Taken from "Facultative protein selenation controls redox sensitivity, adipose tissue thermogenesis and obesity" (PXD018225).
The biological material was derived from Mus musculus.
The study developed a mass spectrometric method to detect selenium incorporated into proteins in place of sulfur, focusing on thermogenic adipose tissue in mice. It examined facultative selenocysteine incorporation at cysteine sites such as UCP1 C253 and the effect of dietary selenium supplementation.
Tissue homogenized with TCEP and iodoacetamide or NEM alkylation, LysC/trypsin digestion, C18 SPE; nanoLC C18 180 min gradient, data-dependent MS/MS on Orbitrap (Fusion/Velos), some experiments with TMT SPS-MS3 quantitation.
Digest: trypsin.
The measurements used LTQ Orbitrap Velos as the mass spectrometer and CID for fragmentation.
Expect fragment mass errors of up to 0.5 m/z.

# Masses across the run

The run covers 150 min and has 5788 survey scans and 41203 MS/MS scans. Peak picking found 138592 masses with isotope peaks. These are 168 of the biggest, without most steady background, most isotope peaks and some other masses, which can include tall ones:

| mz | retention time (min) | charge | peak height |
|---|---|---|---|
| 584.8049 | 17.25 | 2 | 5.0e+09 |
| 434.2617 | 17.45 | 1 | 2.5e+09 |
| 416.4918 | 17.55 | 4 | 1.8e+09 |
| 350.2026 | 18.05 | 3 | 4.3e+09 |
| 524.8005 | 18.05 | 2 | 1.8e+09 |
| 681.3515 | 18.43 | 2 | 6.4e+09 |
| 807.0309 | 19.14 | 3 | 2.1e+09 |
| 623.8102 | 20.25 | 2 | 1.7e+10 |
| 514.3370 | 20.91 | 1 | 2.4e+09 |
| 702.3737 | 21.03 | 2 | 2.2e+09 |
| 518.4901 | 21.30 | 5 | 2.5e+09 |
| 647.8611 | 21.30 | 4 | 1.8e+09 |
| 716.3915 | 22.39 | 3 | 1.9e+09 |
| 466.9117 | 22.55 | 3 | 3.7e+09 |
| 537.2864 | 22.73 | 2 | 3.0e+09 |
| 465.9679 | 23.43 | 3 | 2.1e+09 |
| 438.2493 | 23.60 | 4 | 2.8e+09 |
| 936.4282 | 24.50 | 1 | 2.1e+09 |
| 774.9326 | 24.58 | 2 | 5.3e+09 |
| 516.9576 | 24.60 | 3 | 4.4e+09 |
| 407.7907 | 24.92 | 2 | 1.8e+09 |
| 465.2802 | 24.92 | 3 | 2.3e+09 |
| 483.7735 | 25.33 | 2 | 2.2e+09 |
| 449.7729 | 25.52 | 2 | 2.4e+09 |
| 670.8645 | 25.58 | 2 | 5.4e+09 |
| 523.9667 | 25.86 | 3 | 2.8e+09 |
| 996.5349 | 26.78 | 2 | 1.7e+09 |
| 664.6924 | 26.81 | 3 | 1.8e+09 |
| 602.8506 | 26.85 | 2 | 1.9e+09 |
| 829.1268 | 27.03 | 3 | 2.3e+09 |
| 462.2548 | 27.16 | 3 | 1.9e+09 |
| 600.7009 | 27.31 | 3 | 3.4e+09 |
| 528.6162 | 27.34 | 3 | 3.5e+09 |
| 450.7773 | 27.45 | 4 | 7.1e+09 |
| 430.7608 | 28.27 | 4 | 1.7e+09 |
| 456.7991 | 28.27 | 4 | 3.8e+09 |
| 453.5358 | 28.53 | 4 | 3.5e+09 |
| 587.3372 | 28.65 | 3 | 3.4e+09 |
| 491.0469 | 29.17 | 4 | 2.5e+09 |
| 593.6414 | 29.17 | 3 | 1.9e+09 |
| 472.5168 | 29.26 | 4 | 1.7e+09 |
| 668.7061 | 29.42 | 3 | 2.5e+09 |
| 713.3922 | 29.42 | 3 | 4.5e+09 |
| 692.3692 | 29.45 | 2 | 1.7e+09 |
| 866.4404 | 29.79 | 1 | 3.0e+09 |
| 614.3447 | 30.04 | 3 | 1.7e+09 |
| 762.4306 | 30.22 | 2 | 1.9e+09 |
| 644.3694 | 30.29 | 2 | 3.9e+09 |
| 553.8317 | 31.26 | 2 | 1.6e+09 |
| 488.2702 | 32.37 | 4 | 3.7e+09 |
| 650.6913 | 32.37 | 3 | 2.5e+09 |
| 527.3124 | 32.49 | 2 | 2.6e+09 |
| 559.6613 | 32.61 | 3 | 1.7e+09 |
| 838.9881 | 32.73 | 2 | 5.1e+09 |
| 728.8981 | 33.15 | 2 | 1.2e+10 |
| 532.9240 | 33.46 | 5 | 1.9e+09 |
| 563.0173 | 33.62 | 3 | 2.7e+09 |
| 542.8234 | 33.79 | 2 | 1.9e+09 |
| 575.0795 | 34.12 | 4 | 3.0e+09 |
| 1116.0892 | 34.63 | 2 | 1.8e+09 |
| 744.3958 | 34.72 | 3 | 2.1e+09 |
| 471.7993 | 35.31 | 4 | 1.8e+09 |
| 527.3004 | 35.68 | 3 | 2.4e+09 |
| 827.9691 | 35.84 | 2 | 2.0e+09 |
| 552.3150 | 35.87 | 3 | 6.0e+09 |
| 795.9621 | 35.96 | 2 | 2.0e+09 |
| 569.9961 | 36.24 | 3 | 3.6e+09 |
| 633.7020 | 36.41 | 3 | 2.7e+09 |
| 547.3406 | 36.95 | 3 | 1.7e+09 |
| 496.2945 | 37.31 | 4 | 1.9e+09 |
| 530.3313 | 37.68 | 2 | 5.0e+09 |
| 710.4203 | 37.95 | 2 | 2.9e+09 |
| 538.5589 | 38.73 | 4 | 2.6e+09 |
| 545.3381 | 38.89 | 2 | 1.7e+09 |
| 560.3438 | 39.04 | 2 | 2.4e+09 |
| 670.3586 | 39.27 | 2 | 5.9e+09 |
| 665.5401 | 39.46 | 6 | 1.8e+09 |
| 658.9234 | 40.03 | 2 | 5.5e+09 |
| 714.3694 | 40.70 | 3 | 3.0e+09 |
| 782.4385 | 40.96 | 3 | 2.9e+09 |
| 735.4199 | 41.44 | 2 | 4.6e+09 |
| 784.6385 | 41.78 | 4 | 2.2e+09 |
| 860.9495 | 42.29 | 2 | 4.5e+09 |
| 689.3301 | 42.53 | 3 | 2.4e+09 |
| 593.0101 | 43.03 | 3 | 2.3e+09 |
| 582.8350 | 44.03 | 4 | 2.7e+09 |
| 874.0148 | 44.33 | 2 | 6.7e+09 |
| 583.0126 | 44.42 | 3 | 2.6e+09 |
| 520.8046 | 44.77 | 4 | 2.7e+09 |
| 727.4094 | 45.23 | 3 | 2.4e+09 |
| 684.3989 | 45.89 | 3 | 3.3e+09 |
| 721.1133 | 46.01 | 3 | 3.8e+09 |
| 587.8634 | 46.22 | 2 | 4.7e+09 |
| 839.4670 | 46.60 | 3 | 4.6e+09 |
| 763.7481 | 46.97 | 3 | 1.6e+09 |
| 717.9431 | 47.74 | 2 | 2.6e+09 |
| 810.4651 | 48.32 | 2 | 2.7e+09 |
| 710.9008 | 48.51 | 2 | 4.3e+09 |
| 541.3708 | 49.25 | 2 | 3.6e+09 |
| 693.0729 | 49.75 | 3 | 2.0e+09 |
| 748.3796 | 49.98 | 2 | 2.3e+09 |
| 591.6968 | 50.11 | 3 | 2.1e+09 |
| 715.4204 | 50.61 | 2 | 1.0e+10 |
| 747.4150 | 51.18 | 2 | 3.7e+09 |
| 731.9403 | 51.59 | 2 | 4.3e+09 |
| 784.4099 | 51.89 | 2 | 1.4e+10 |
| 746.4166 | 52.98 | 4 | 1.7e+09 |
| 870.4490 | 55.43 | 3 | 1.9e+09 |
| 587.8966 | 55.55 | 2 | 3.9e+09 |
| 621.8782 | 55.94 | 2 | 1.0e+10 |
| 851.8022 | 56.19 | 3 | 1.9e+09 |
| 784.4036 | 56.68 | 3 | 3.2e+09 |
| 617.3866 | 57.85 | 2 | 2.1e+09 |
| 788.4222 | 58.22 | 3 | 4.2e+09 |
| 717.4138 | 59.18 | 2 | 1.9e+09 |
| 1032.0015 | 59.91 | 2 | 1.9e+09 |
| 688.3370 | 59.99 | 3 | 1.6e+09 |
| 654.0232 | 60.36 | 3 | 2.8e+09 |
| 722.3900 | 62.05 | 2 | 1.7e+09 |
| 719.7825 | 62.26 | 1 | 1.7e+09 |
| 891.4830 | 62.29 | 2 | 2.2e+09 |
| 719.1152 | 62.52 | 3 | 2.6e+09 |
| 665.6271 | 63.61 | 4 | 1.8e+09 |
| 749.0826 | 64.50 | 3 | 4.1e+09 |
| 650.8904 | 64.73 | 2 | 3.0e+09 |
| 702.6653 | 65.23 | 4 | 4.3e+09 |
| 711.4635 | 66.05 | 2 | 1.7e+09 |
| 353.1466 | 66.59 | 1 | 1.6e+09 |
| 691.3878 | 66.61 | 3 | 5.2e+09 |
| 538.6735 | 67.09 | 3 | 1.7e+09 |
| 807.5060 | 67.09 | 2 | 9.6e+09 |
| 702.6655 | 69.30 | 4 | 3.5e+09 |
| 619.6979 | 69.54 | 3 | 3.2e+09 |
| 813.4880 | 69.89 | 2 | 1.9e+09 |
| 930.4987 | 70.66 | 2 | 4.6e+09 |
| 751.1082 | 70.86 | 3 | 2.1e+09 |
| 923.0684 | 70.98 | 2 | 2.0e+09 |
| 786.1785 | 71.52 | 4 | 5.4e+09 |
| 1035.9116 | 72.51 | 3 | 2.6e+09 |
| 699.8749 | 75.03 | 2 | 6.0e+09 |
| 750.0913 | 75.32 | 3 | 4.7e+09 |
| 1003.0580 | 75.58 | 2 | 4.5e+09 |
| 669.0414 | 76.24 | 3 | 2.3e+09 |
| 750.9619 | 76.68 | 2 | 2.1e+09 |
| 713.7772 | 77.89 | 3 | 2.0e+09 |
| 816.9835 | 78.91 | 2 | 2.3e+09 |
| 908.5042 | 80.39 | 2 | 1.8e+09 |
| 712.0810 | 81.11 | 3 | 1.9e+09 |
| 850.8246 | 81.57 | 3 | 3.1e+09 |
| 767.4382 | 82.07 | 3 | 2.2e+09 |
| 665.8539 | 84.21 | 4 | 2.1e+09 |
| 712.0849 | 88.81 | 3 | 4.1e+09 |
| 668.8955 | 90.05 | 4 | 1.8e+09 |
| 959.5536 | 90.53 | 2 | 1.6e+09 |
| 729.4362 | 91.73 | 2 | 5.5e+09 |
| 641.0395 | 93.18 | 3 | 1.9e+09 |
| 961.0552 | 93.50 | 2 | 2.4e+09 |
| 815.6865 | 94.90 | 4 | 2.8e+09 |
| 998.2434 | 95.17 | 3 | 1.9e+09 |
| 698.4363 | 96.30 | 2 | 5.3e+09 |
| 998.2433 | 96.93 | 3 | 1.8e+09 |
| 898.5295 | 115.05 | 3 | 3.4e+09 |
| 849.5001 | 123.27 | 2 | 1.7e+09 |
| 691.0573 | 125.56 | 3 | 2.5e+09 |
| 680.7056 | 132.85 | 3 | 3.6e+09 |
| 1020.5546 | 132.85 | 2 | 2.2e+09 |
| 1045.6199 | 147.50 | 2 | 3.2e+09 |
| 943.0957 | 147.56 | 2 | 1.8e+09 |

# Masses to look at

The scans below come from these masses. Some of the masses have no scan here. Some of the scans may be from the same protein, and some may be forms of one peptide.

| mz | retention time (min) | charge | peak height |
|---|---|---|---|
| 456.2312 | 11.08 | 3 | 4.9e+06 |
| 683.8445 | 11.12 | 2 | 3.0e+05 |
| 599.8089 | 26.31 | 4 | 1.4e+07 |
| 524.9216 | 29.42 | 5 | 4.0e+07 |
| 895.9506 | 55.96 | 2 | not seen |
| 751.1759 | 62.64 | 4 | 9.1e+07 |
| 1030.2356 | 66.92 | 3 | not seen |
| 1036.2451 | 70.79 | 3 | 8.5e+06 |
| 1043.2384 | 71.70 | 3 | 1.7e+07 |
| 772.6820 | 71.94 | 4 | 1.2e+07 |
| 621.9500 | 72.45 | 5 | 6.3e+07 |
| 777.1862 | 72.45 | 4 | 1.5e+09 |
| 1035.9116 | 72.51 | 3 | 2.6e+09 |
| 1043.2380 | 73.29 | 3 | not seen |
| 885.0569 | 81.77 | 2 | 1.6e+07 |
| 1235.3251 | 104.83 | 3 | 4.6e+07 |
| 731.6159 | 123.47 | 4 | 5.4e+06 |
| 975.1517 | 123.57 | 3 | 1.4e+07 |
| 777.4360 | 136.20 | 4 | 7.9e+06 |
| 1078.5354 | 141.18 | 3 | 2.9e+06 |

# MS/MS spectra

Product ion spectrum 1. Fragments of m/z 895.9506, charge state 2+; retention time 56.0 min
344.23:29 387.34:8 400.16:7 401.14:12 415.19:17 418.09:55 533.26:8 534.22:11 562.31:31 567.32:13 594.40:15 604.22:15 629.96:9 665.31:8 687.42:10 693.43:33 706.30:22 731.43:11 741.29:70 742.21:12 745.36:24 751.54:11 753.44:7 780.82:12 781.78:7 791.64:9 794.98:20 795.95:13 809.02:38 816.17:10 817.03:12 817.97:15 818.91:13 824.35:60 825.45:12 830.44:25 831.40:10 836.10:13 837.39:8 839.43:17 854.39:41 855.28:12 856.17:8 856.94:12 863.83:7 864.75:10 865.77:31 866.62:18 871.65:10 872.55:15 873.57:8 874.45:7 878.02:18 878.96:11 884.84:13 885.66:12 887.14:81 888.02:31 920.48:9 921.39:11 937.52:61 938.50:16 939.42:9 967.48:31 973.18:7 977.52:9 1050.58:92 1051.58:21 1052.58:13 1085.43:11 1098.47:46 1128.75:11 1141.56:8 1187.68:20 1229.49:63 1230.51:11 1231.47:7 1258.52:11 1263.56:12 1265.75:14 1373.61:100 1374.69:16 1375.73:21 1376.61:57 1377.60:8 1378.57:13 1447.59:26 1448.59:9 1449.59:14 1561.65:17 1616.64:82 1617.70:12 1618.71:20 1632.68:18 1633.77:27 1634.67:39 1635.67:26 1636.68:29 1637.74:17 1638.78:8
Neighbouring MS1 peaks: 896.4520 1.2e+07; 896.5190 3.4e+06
Fragment annotation: 418.09 y3; 533.26 y4; 604.22 y5; 741.29 y6; 854.39 y7; 967.48 y8; 1098.47 y9; 1229.49 y10; 1376.61 y11; 1447.59 y12; 344.23 b1; 415.19 b2; 562.31 b3; 693.43 b4; 824.35 b5; 937.52 b6; 1050.58 b7; 1187.68 b8; 1258.52 b9; 1373.61 b10; 1616.64 b12; 809.02 b12^2; 400.16 y3-18; 401.14 y3-17; 837.39 y7-17; 920.48 b6-17; 534.22 a3; 665.31 a4; 887.14 precursor-18^2; 742.21 y6 isotope; 825.45 b5 isotope; 855.28 y7 isotope; 938.50 b6 isotope; 1051.58 b7 isotope; 1230.51 y10 isotope; 1374.69 b10 isotope; 1377.60 y11 isotope; 1448.59 y12 isotope; 1617.70 b12 isotope
First choice: (tmt)-NAFMMLIHADQDR, probability 99%

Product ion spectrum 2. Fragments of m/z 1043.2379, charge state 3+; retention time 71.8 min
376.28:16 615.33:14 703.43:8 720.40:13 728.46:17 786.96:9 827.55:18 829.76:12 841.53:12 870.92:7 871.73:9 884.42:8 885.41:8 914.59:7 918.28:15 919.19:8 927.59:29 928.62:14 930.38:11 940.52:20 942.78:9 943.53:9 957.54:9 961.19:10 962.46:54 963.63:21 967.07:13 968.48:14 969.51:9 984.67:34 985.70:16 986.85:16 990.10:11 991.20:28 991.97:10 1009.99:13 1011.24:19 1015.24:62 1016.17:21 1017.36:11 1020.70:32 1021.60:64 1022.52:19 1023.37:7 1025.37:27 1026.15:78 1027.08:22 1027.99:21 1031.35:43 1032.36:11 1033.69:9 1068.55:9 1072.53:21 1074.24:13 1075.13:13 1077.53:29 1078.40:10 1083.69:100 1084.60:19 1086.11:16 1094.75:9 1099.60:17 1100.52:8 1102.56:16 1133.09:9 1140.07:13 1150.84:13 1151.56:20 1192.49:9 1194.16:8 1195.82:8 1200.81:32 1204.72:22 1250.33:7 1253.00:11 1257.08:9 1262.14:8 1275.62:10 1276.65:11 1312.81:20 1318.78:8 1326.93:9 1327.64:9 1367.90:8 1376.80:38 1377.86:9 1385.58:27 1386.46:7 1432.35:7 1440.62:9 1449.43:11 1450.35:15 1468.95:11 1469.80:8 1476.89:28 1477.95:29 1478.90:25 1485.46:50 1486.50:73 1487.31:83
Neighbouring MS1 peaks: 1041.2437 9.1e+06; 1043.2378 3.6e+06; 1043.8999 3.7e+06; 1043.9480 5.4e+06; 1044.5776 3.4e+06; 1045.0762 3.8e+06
Fragment annotation: 376.28 y1; 720.40 y4; 962.46 y6; 1077.53 y7; 1094.75 y16^2; 1200.81 y18^2; 1385.58 y21^2; 615.33 b3; 728.46 b4; 827.55 b5; 940.52 b6; 1068.55 b7; 957.54 b14^2; 1026.15 b15^2; 1083.69 b16^2; 1140.07 b17^2; 1204.72 b18^2; 1376.80 b21^2; 703.43 y4-17; 1367.90 b21-18^2; 963.63 y6 isotope; 1078.40 y7 isotope
First choice: (tmt)-EQQIVIQSSGGLSK(tmt)DDIENMVK(tmt) with a sodium ion in place of a proton (+21.982 Da); the site is not settled, probability 90%

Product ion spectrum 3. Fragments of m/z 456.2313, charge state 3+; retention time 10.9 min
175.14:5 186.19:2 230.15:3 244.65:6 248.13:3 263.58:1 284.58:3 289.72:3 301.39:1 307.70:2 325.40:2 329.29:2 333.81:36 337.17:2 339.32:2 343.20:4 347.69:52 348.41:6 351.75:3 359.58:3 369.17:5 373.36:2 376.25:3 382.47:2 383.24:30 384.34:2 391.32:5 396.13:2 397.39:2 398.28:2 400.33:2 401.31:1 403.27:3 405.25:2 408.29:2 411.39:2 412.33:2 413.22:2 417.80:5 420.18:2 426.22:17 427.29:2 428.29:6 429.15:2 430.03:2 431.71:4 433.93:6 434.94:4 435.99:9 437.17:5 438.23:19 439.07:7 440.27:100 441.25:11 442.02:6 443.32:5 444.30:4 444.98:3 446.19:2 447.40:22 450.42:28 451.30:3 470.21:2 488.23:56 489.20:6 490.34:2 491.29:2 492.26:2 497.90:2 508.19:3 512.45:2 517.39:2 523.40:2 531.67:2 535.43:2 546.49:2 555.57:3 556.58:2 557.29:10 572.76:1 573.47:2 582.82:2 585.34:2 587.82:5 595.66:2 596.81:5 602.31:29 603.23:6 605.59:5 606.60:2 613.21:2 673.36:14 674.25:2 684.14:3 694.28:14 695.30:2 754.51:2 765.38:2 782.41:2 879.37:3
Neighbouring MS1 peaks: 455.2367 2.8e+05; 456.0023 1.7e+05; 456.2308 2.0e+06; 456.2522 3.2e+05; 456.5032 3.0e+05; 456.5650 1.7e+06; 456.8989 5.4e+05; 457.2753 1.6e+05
Fragment annotation: 175.14 y1; 488.23 y4; 244.65 y4^2; 602.31 y5; 673.36 y6; 557.29 b2; 694.28 b3; 347.69 b3^2; 765.38 b4; 383.24 b4^2; 879.37 b5; 440.27 b5^2; 596.81 b8^2; 450.42 precursor-18^3; 489.20 y4 isotope; 603.23 y5 isotope; 674.25 y6 isotope; 695.30 b3 isotope
First choice: (tmt)-VC(nem)HANPSER, probability 99%

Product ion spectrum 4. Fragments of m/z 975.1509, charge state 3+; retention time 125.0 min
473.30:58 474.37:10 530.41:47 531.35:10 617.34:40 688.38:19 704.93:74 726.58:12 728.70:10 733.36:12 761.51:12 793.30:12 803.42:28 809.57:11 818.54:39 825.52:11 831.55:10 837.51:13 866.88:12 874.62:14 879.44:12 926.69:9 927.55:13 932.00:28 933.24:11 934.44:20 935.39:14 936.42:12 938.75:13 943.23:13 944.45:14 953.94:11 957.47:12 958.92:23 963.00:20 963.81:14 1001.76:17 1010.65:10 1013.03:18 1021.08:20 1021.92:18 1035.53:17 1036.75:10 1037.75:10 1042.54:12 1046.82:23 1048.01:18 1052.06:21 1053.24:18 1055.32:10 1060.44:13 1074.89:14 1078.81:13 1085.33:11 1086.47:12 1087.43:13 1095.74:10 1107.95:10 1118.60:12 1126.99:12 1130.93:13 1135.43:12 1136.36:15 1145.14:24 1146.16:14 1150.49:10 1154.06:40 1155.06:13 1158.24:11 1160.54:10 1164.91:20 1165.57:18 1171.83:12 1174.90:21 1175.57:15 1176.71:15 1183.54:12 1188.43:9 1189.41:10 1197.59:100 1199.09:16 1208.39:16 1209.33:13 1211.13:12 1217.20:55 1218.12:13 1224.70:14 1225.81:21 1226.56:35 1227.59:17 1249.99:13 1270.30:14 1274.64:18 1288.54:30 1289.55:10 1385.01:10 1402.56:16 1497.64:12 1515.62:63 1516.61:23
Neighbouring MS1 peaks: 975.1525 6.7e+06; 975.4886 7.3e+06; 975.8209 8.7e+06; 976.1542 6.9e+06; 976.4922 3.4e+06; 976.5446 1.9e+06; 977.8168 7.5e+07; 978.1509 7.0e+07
Fragment annotation: 473.30 y2; 530.41 y3; 617.34 y4; 688.38 y5; 803.42 y6; 934.44 y7; 1035.53 y8; 704.93 y11^2; 761.51 y12^2; 818.54 y13^2; 1183.54 y20^2; 1060.44 b9; 1288.54 b11; 1402.56 b12; 1515.62 b13; 1118.60 b19^2; 1154.06 b20^2; 1197.59 b21^2; 1497.64 b13-18; 1217.20 b22-18^2; 1274.64 b23^2 or y22-18^2; 474.37 y2 isotope; 531.35 y3 isotope; 935.39 y7 isotope; 1289.55 b11 isotope; 1516.61 b13 isotope
First choice: C(nem)ELSSSVQTDINLPYLTMDASGPK(tmt), probability 99%

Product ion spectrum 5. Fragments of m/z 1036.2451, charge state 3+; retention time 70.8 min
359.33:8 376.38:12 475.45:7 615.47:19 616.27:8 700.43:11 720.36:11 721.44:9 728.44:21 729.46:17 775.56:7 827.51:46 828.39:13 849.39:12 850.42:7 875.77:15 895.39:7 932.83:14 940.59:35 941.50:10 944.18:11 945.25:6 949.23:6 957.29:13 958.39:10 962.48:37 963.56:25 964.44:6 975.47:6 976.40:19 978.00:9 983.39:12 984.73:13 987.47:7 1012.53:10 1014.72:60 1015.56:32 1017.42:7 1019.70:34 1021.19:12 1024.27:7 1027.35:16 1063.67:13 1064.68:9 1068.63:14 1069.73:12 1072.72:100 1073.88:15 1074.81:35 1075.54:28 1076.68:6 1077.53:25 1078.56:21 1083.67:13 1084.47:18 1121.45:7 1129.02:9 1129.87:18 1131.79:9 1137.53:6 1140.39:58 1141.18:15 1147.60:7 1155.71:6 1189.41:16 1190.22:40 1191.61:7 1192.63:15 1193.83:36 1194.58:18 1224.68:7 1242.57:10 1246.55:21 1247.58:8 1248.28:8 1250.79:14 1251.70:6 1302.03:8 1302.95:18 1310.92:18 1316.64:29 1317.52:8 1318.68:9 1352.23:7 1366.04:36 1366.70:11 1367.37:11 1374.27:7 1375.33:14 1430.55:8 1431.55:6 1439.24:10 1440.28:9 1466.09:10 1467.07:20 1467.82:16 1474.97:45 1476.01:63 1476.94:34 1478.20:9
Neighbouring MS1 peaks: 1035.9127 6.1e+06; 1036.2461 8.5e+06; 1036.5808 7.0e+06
Fragment annotation: 376.38 y1; 475.45 y2; 720.36 y4; 849.39 y5; 962.48 y6; 1077.53 y7; 1192.63 y8; 775.56 y9^2; 875.77 y11^2; 932.83 y13^2; 976.40 y14^2; 1019.70 y15^2; 1083.67 y16^2; 1140.39 y17^2; 1246.55 y19^2; 1374.27 y21^2; 615.47 b3; 728.44 b4; 827.51 b5; 940.59 b6; 1068.63 b7; 1155.71 b8; 1072.72 b16^2; 1129.02 b17^2; 1193.83 b18^2; 1250.79 b19^2; 1366.04 b21^2; 1224.68 b9-18; 1063.67 b16-18^2; 700.43 a4; 616.27 b3 isotope; 828.39 b5 isotope; 850.42 y5 isotope; 941.50 b6 isotope; 963.56 y6 isotope; 1078.56 y7 isotope
First choice: (tmt)-EQQIVIQSSGGLSK(tmt)DDIENMVK(tmt) isolated at M+1, probability 90%

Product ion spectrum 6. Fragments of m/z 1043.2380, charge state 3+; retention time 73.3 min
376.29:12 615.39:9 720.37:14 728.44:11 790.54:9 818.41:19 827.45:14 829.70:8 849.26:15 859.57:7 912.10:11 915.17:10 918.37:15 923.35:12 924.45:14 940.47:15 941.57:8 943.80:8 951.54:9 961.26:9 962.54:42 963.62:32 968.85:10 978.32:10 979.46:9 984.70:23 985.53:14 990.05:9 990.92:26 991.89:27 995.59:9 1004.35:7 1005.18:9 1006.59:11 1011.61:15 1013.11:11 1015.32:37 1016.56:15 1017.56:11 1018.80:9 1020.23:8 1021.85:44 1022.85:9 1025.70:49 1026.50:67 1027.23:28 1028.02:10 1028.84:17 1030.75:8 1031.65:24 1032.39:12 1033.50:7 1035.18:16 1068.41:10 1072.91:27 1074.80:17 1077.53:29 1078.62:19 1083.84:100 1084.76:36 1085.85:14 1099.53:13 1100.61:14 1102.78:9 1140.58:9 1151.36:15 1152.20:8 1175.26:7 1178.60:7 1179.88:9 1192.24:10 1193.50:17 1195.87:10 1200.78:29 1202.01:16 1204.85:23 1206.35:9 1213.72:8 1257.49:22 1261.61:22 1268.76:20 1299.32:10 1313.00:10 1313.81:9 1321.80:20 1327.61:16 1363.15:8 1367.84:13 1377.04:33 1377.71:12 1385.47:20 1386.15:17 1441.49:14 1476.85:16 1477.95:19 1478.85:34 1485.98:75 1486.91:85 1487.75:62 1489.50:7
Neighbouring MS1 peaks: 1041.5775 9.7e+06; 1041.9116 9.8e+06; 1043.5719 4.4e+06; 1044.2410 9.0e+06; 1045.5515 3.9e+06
The same precursor as scan 2, but 2 min later. Recurring here: scan 2's b18^2, b21^2, y1, y4, y6, y7, y18^2 and y21^2.
Fragment annotation: 376.29 y1; 720.37 y4; 962.54 y6; 1077.53 y7; 915.17 y12^2; 943.80 y13^2; 1030.75 y15^2; 1151.36 y17^2; 1200.78 y18^2; 1257.49 y19^2; 1385.47 y21^2; 615.39 b3; 728.44 b4; 827.45 b5; 940.47 b6; 1026.50 b15^2; 1083.84 b16^2; 1204.85 b18^2; 1261.61 b19^2; 1377.04 b21^2; 941.57 b6 isotope; 963.62 y6 isotope; 1078.62 y7 isotope
First choice: (tmt)-EQQIVIQSSGGLSK(tmt)DDIENMVK(tmt) + a sodium ion in place of a proton (+21.982 Da) (site open), probability 90%

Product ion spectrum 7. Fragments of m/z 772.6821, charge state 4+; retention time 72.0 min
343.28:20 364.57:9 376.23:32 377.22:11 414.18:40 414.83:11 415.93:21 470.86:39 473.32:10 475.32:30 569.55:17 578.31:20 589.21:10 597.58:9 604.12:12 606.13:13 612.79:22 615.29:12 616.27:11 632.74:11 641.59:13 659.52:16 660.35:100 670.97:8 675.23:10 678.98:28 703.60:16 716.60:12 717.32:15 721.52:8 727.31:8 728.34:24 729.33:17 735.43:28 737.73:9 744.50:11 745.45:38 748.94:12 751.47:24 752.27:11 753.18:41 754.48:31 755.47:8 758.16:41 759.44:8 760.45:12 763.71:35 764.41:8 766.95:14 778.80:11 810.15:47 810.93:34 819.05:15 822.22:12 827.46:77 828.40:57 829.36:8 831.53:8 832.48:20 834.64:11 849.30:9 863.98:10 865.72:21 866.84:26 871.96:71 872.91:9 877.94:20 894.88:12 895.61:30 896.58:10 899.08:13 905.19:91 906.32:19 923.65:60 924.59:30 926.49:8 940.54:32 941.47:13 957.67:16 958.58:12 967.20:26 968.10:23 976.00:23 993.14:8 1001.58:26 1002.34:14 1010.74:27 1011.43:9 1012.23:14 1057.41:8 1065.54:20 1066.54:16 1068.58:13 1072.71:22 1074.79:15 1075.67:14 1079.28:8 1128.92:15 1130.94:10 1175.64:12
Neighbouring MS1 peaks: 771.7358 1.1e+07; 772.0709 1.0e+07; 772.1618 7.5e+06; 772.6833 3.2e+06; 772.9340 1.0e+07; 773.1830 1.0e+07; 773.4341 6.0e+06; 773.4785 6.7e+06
Fragment annotation: 376.23 y1; 475.32 y2; 831.53 y5; 810.15 y10^2; 923.65 y13^2; 967.20 y14^2; 1010.74 y15^2; 1074.79 y16^2; 754.48 y17^3; 615.29 b3; 728.34 b4; 827.46 b5; 940.54 b6; 1068.58 b7; 678.98 b11^2; 735.43 b12^2; 957.67 b14^2; 1072.71 b16^2; 377.22 y1 isotope; 941.47 b6 isotope
First choice: (tmt)-EQQIVIQSSGGLSK(tmt)DDIE(-h2o)NMVK(tmt), probability 35%; (tmt)-EQQIVIQSSGGLSK(tmt)D(-h2o)DIENMVK(tmt), probability 25%; (tmt)-EQQIVIQSSGGLSK(tmt)DD(-h2o)IENMVK(tmt), probability 25%; (tmt)-EQQIVIQSSGGLS(-h2o)K(tmt)DDIENMVK(tmt), probability 5%
Too few site-determining ions to place the modification firmly.

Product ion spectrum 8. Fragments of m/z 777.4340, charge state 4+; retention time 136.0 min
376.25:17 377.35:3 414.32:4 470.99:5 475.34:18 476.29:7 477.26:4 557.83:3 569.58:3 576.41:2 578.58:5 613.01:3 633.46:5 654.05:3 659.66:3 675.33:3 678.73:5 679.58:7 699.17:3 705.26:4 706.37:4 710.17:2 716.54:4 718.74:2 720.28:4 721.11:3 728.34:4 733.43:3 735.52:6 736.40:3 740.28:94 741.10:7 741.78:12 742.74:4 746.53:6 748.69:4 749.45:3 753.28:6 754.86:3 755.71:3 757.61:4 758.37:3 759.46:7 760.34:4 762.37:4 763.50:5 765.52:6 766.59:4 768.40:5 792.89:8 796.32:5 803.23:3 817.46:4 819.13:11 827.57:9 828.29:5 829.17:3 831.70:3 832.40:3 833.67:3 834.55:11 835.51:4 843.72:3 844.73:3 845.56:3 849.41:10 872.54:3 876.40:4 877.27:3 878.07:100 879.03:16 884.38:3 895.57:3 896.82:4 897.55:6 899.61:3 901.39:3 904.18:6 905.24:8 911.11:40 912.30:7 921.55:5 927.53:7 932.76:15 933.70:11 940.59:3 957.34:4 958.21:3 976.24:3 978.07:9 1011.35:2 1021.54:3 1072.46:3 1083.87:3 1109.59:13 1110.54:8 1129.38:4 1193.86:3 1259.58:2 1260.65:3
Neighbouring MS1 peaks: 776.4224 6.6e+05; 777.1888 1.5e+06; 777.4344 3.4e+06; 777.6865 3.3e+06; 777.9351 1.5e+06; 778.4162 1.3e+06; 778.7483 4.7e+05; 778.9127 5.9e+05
Fragment annotation: 376.25 y1; 475.34 y2; 849.41 y5; 819.13 y10^2; 932.76 y13^2; 728.34 b4; 827.57 b5; 940.59 b6; 377.35 y1 isotope; 476.29 y2 isotope
First choice: (tmt)-EQQIVIQSSGGLSK(tmt)DDIENMVK(tmt) isolated at M+1, probability 80%

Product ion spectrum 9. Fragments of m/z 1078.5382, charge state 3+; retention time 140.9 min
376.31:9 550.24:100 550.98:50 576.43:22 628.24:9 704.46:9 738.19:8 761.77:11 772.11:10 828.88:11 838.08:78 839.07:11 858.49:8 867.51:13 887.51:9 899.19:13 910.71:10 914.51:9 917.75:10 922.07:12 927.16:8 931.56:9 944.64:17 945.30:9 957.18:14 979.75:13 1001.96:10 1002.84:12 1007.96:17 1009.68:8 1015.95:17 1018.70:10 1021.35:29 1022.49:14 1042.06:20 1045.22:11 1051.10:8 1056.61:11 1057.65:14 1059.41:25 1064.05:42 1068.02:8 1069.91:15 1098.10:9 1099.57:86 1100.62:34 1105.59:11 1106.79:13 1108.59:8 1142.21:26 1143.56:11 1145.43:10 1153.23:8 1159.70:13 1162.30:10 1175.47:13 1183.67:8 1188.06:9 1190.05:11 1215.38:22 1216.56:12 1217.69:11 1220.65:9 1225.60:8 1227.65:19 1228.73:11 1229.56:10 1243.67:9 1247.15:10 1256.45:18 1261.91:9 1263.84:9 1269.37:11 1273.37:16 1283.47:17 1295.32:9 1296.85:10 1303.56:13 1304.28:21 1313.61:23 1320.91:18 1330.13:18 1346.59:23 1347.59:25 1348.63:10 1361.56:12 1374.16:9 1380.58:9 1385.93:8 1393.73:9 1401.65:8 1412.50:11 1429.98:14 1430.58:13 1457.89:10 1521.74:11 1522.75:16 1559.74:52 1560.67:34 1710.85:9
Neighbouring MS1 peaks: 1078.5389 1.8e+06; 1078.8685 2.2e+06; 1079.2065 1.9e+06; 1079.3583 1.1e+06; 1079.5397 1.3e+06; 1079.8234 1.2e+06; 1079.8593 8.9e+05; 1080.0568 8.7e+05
Fragment annotation: 376.31 y1; 576.43 y3; 1099.57 y8; 550.24 y8^2; 1430.58 y11; 838.08 y13^2; 944.64 y15^2; 1057.65 y17^2; 1303.56 y20^2; 628.24 b6; 1346.59 b11; 1559.74 b13; 1068.02 b18^2; 1273.37 b22^2; 1429.98 b25^2; 828.88 b14^2 or y13-18^2; 887.51 y14^2 or y6-18; 1100.62 y8 isotope; 1560.67 b13 isotope
First choice: (ac)-TAAENVC(nem)YTLINVPM(ox)DSEPPSEISLK(tmt), probability 95%

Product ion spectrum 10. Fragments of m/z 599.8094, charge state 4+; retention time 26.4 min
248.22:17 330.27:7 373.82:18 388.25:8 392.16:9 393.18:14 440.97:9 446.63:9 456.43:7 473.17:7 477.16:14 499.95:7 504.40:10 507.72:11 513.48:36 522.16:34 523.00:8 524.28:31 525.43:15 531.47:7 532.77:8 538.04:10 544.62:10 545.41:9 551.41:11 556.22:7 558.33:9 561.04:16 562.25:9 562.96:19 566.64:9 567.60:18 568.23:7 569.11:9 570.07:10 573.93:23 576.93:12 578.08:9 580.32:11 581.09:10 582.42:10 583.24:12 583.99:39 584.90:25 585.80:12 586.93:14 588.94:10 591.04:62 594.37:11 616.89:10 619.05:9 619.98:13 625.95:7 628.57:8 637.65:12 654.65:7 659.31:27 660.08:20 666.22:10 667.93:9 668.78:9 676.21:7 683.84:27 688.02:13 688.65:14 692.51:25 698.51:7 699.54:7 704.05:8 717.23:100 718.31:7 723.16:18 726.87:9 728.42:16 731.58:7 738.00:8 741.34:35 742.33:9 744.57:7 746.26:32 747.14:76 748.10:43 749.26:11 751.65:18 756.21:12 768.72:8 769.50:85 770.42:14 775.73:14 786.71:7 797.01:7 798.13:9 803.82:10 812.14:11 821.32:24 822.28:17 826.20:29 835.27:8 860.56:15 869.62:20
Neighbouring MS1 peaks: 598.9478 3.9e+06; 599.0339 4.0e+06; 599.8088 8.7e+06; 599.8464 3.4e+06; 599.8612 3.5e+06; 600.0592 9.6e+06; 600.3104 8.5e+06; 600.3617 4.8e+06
Fragment annotation: 393.18 y3; 522.16 y4; 659.31 y5; 330.27 y5^2; 746.26 y6; 556.22 b4; 591.04 b10^2; 683.84 b11^2; 769.50 b13^2; 869.62 b15^2; 741.34 b12^2 or b19^3; 523.00 y4 isotope
First choice: (tmt)-SPAAARPQDGWNGLSHEAFR, probability 99%

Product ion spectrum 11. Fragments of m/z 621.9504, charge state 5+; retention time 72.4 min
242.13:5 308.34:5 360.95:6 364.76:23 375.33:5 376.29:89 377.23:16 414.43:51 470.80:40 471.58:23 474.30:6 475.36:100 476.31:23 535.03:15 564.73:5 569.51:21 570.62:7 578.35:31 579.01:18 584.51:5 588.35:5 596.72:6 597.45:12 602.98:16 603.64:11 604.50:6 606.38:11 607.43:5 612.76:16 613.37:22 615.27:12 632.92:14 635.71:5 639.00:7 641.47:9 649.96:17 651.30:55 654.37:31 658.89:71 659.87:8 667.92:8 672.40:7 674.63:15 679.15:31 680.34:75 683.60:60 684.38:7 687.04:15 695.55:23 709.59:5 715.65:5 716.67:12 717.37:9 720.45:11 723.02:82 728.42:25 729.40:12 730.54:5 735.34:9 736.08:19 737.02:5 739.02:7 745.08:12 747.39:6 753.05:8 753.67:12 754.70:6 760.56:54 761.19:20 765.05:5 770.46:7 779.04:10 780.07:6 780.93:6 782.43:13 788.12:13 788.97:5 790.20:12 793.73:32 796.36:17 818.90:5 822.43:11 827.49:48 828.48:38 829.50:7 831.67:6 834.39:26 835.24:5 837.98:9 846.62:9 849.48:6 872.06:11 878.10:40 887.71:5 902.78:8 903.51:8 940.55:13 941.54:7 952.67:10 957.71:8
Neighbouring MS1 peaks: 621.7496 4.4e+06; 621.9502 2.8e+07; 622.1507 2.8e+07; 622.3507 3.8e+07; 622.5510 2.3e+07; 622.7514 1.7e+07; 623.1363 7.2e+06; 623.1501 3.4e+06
Against scan 2, this peptide measures about 21.98 Da lighter. Shared peaks include that scan's b3, b4, b5, b6, b14^2, y1 and y4.
Fragment annotation: 376.29 y1; 475.36 y2; 606.38 y3; 720.45 y4; 849.48 y5; 651.30 y14^3; 680.34 y15^3; 723.02 y16^3; 760.56 y17^3; 793.73 y18^3; 615.27 b3; 728.42 b4; 827.49 b5; 940.55 b6; 679.15 b11^2; 735.34 b12^2; 779.04 b13^2; 957.71 b14^2; 377.23 y1 isotope; 476.31 y2 isotope; 607.43 y3 isotope; 729.40 b4 isotope; 941.54 b6 isotope
First choice: (tmt)-EQQIVIQSSGGLSK(tmt)DDIENMVK(tmt), probability 99%

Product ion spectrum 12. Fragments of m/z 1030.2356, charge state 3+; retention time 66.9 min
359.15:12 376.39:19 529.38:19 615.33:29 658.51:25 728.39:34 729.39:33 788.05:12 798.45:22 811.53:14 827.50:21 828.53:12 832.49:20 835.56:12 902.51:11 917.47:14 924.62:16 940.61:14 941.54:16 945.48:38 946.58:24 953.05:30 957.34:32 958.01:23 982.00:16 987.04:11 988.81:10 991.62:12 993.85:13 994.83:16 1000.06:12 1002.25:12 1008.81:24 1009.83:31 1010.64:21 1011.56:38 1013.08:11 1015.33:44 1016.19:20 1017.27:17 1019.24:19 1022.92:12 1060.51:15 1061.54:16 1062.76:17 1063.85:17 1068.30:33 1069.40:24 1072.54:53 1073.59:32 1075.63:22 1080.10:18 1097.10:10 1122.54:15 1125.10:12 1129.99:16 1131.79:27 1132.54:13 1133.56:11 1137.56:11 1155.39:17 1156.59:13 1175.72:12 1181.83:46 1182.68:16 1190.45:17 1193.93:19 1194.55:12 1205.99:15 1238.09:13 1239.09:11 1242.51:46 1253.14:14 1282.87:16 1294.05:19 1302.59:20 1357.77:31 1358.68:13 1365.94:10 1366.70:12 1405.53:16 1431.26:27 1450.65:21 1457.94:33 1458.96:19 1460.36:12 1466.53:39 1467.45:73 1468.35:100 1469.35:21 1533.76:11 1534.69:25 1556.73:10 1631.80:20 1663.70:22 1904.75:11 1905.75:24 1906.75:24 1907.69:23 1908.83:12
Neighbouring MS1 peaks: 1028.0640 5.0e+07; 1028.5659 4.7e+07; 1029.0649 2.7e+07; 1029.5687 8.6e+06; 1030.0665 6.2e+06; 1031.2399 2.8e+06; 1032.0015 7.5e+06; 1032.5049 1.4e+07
Compared with scan 11, this peptide measures about 17.03 Da lighter. Recurring here: that scan's b3, b4, b5, b6 and b14^2. Shifted by that mass, divided by the ion's charge: that scan's y5 to 832.49, y18^3 to 788.05.
Fragment annotation: 832.49 y5; 945.48 y6; 1060.51 y7; 1131.79 y17^2; 788.05 y18^3; 1238.09 y19^2; 1365.94 y21^2; 359.15 b1; 615.33 b3; 728.39 b4; 827.50 b5; 940.61 b6; 1556.73 b13; 957.34 b14^2; 1015.33 b15^2; 1072.54 b16^2; 1193.93 b18^2; 1137.56 b8-18; 1242.51 b19^2 or b9; 828.53 b5 isotope; 946.58 y6 isotope
First choice: (tmt)-EQQIVIQSSGGLSK(tmt)DDIEN(-nh3)MVK(tmt), probability 70%

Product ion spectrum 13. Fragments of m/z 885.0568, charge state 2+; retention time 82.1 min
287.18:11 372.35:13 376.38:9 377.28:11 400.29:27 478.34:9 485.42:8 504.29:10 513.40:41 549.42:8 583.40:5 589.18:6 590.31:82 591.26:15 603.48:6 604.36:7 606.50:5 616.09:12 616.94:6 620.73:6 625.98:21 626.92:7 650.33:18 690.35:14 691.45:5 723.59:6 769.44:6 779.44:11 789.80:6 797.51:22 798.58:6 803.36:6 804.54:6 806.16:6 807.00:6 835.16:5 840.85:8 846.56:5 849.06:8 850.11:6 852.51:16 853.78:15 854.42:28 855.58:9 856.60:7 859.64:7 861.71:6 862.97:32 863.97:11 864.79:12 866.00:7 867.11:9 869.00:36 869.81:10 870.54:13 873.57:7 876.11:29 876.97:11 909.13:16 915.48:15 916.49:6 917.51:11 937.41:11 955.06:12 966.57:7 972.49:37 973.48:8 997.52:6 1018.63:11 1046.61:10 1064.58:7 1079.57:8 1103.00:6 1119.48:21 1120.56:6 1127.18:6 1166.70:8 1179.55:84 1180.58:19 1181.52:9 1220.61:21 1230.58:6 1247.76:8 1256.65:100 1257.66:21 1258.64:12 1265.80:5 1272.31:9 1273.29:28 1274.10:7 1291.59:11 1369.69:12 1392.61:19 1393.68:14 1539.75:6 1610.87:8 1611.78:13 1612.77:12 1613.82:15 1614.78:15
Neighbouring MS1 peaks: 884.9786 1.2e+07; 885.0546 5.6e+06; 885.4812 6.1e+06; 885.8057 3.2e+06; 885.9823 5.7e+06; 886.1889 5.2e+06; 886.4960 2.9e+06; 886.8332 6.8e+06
Fragment annotation: 376.38 y1; 504.29 y2; 603.48 y3; 690.35 y4; 803.36 y5; 917.51 y6; 1046.61 y7; 1256.65 y9; 1369.69 y10; 287.18 b1; 400.29 b2; 513.40 b3; 723.59 b5; 852.51 b6; 966.57 b7; 1079.57 b8; 1166.70 b9; 1265.80 b10; 1247.76 b10-18; 372.35 a2; 485.42 a3; 876.11 precursor-18^2; 691.45 y4 isotope; 1257.66 y9 isotope
First choice: (tmt)-GIIPLENLSVQK(tmt), probability 99%

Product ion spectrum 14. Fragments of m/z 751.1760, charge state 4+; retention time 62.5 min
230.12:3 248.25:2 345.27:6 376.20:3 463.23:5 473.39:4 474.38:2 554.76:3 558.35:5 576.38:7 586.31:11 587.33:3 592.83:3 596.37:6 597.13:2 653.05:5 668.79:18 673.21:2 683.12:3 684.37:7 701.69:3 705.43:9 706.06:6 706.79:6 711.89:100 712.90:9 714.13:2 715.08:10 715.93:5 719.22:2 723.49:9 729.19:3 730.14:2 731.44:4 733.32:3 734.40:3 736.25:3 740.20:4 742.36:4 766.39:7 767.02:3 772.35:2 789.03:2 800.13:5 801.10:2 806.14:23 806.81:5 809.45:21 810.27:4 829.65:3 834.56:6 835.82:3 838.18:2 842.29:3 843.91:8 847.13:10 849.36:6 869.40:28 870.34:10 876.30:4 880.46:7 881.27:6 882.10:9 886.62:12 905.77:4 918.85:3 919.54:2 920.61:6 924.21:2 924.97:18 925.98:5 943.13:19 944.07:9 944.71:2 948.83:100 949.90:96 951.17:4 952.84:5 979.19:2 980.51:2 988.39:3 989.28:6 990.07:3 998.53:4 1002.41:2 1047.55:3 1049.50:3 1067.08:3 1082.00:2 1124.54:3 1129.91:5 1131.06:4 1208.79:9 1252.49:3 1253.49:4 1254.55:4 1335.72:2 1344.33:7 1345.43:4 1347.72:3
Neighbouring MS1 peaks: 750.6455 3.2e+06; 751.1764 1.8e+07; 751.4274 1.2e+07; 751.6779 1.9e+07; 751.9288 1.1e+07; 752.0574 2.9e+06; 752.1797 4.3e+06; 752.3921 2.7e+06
Fragment annotation: 376.20 y1; 463.23 y2; 576.38 y3; 705.43 y4; 834.56 y5; 668.79 y10^3; 711.89 y11^3; 1208.79 y14^2; 806.14 y14^3; 843.91 y15^3; 886.62 y16^3; 345.27 b1; 586.31 b3; 869.40 b6; 998.53 b7; 723.49 b12^3; 809.45 b14^3; 847.13 b15^3; 980.51 b7-18; 587.33 b3 isotope; 870.34 b6 isotope
First choice: (tmt)-DQLPADEC(nem)NK(tmt)LK(tmt)EEISK(tmt), probability 99%

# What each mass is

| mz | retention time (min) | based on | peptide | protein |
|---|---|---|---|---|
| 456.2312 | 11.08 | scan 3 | (tmt)-VC(nem)HANPSER | Copb1 |
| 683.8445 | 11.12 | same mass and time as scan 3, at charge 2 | (tmt)-VC(nem)HANPSER | Copb1 |
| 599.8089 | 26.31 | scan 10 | (tmt)-SPAAARPQDGWNGLSHEAFR | Hspa9 |
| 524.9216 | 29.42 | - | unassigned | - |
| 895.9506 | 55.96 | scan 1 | (tmt)-NAFMMLIHADQDR | Copb1 |
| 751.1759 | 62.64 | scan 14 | (tmt)-DQLPADEC(nem)NK(tmt)LK(tmt)EEISK(tmt) | Hspa9 |
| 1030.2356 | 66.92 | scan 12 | (tmt)-EQQIVIQSSGGLSK(tmt)DDIEN(-nh3)MVK(tmt) (uncertain) | Hspa9, if the peptide is right |
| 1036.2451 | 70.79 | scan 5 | (tmt)-EQQIVIQSSGGLSK(tmt)DDIENMVK(tmt) isolated at M+1 | Hspa9 |
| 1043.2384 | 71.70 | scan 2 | (tmt)-EQQIVIQSSGGLSK(tmt)DDIENMVK(tmt) with a sodium ion in place of a proton (+21.982 Da); the site is not settled | Hspa9 |
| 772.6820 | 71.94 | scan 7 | (tmt)-EQQIVIQSSGGLSK(tmt)DDIE(-h2o)NMVK(tmt) (site uncertain) | Hspa9 |
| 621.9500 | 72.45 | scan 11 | (tmt)-EQQIVIQSSGGLSK(tmt)DDIENMVK(tmt) | Hspa9 |
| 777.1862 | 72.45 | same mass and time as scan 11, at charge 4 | (tmt)-EQQIVIQSSGGLSK(tmt)DDIENMVK(tmt) | Hspa9 |
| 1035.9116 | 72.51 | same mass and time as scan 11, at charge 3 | (tmt)-EQQIVIQSSGGLSK(tmt)DDIENMVK(tmt) | Hspa9 |
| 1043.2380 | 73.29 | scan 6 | (tmt)-EQQIVIQSSGGLSK(tmt)DDIENMVK(tmt), carrying a sodium ion in place of a proton (+21.982 Da) at an undetermined site | Hspa9 |
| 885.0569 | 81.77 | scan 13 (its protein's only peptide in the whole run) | (tmt)-GIIPLENLSVQK(tmt) | Cyth4 (rests on one peptide) |
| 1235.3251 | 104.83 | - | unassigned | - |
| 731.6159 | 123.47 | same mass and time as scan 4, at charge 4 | C(nem)ELSSSVQTDINLPYLTMDASGPK(tmt) | Hspa9 |
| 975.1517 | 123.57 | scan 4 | C(nem)ELSSSVQTDINLPYLTMDASGPK(tmt) | Hspa9 |
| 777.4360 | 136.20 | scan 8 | (tmt)-EQQIVIQSSGGLSK(tmt)DDIENMVK(tmt) isolated at M+1 (uncertain) | Hspa9, if the peptide is right |
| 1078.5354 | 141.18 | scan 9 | (ac)-TAAENVC(nem)YTLINVPM(ox)DSEPPSEISLK(tmt) | Copb1 |

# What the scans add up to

- Scans 1, 3 and 9: 3 peptides of Coatomer subunit beta (Copb1, Q9JIF7). These scans cover residues 2-27, 192-204 and 234-242 of its 953 residues.
- Scans 2, 4, 5, 6, 7, 10, 11 and 14: 4 peptides of Stress-70 protein, mitochondrial (Hspa9, P38647). These scans cover residues 20-39, 317-340, 542-563 and 601-617 of its 679 residues. Scans 8 and 12 may belong here too.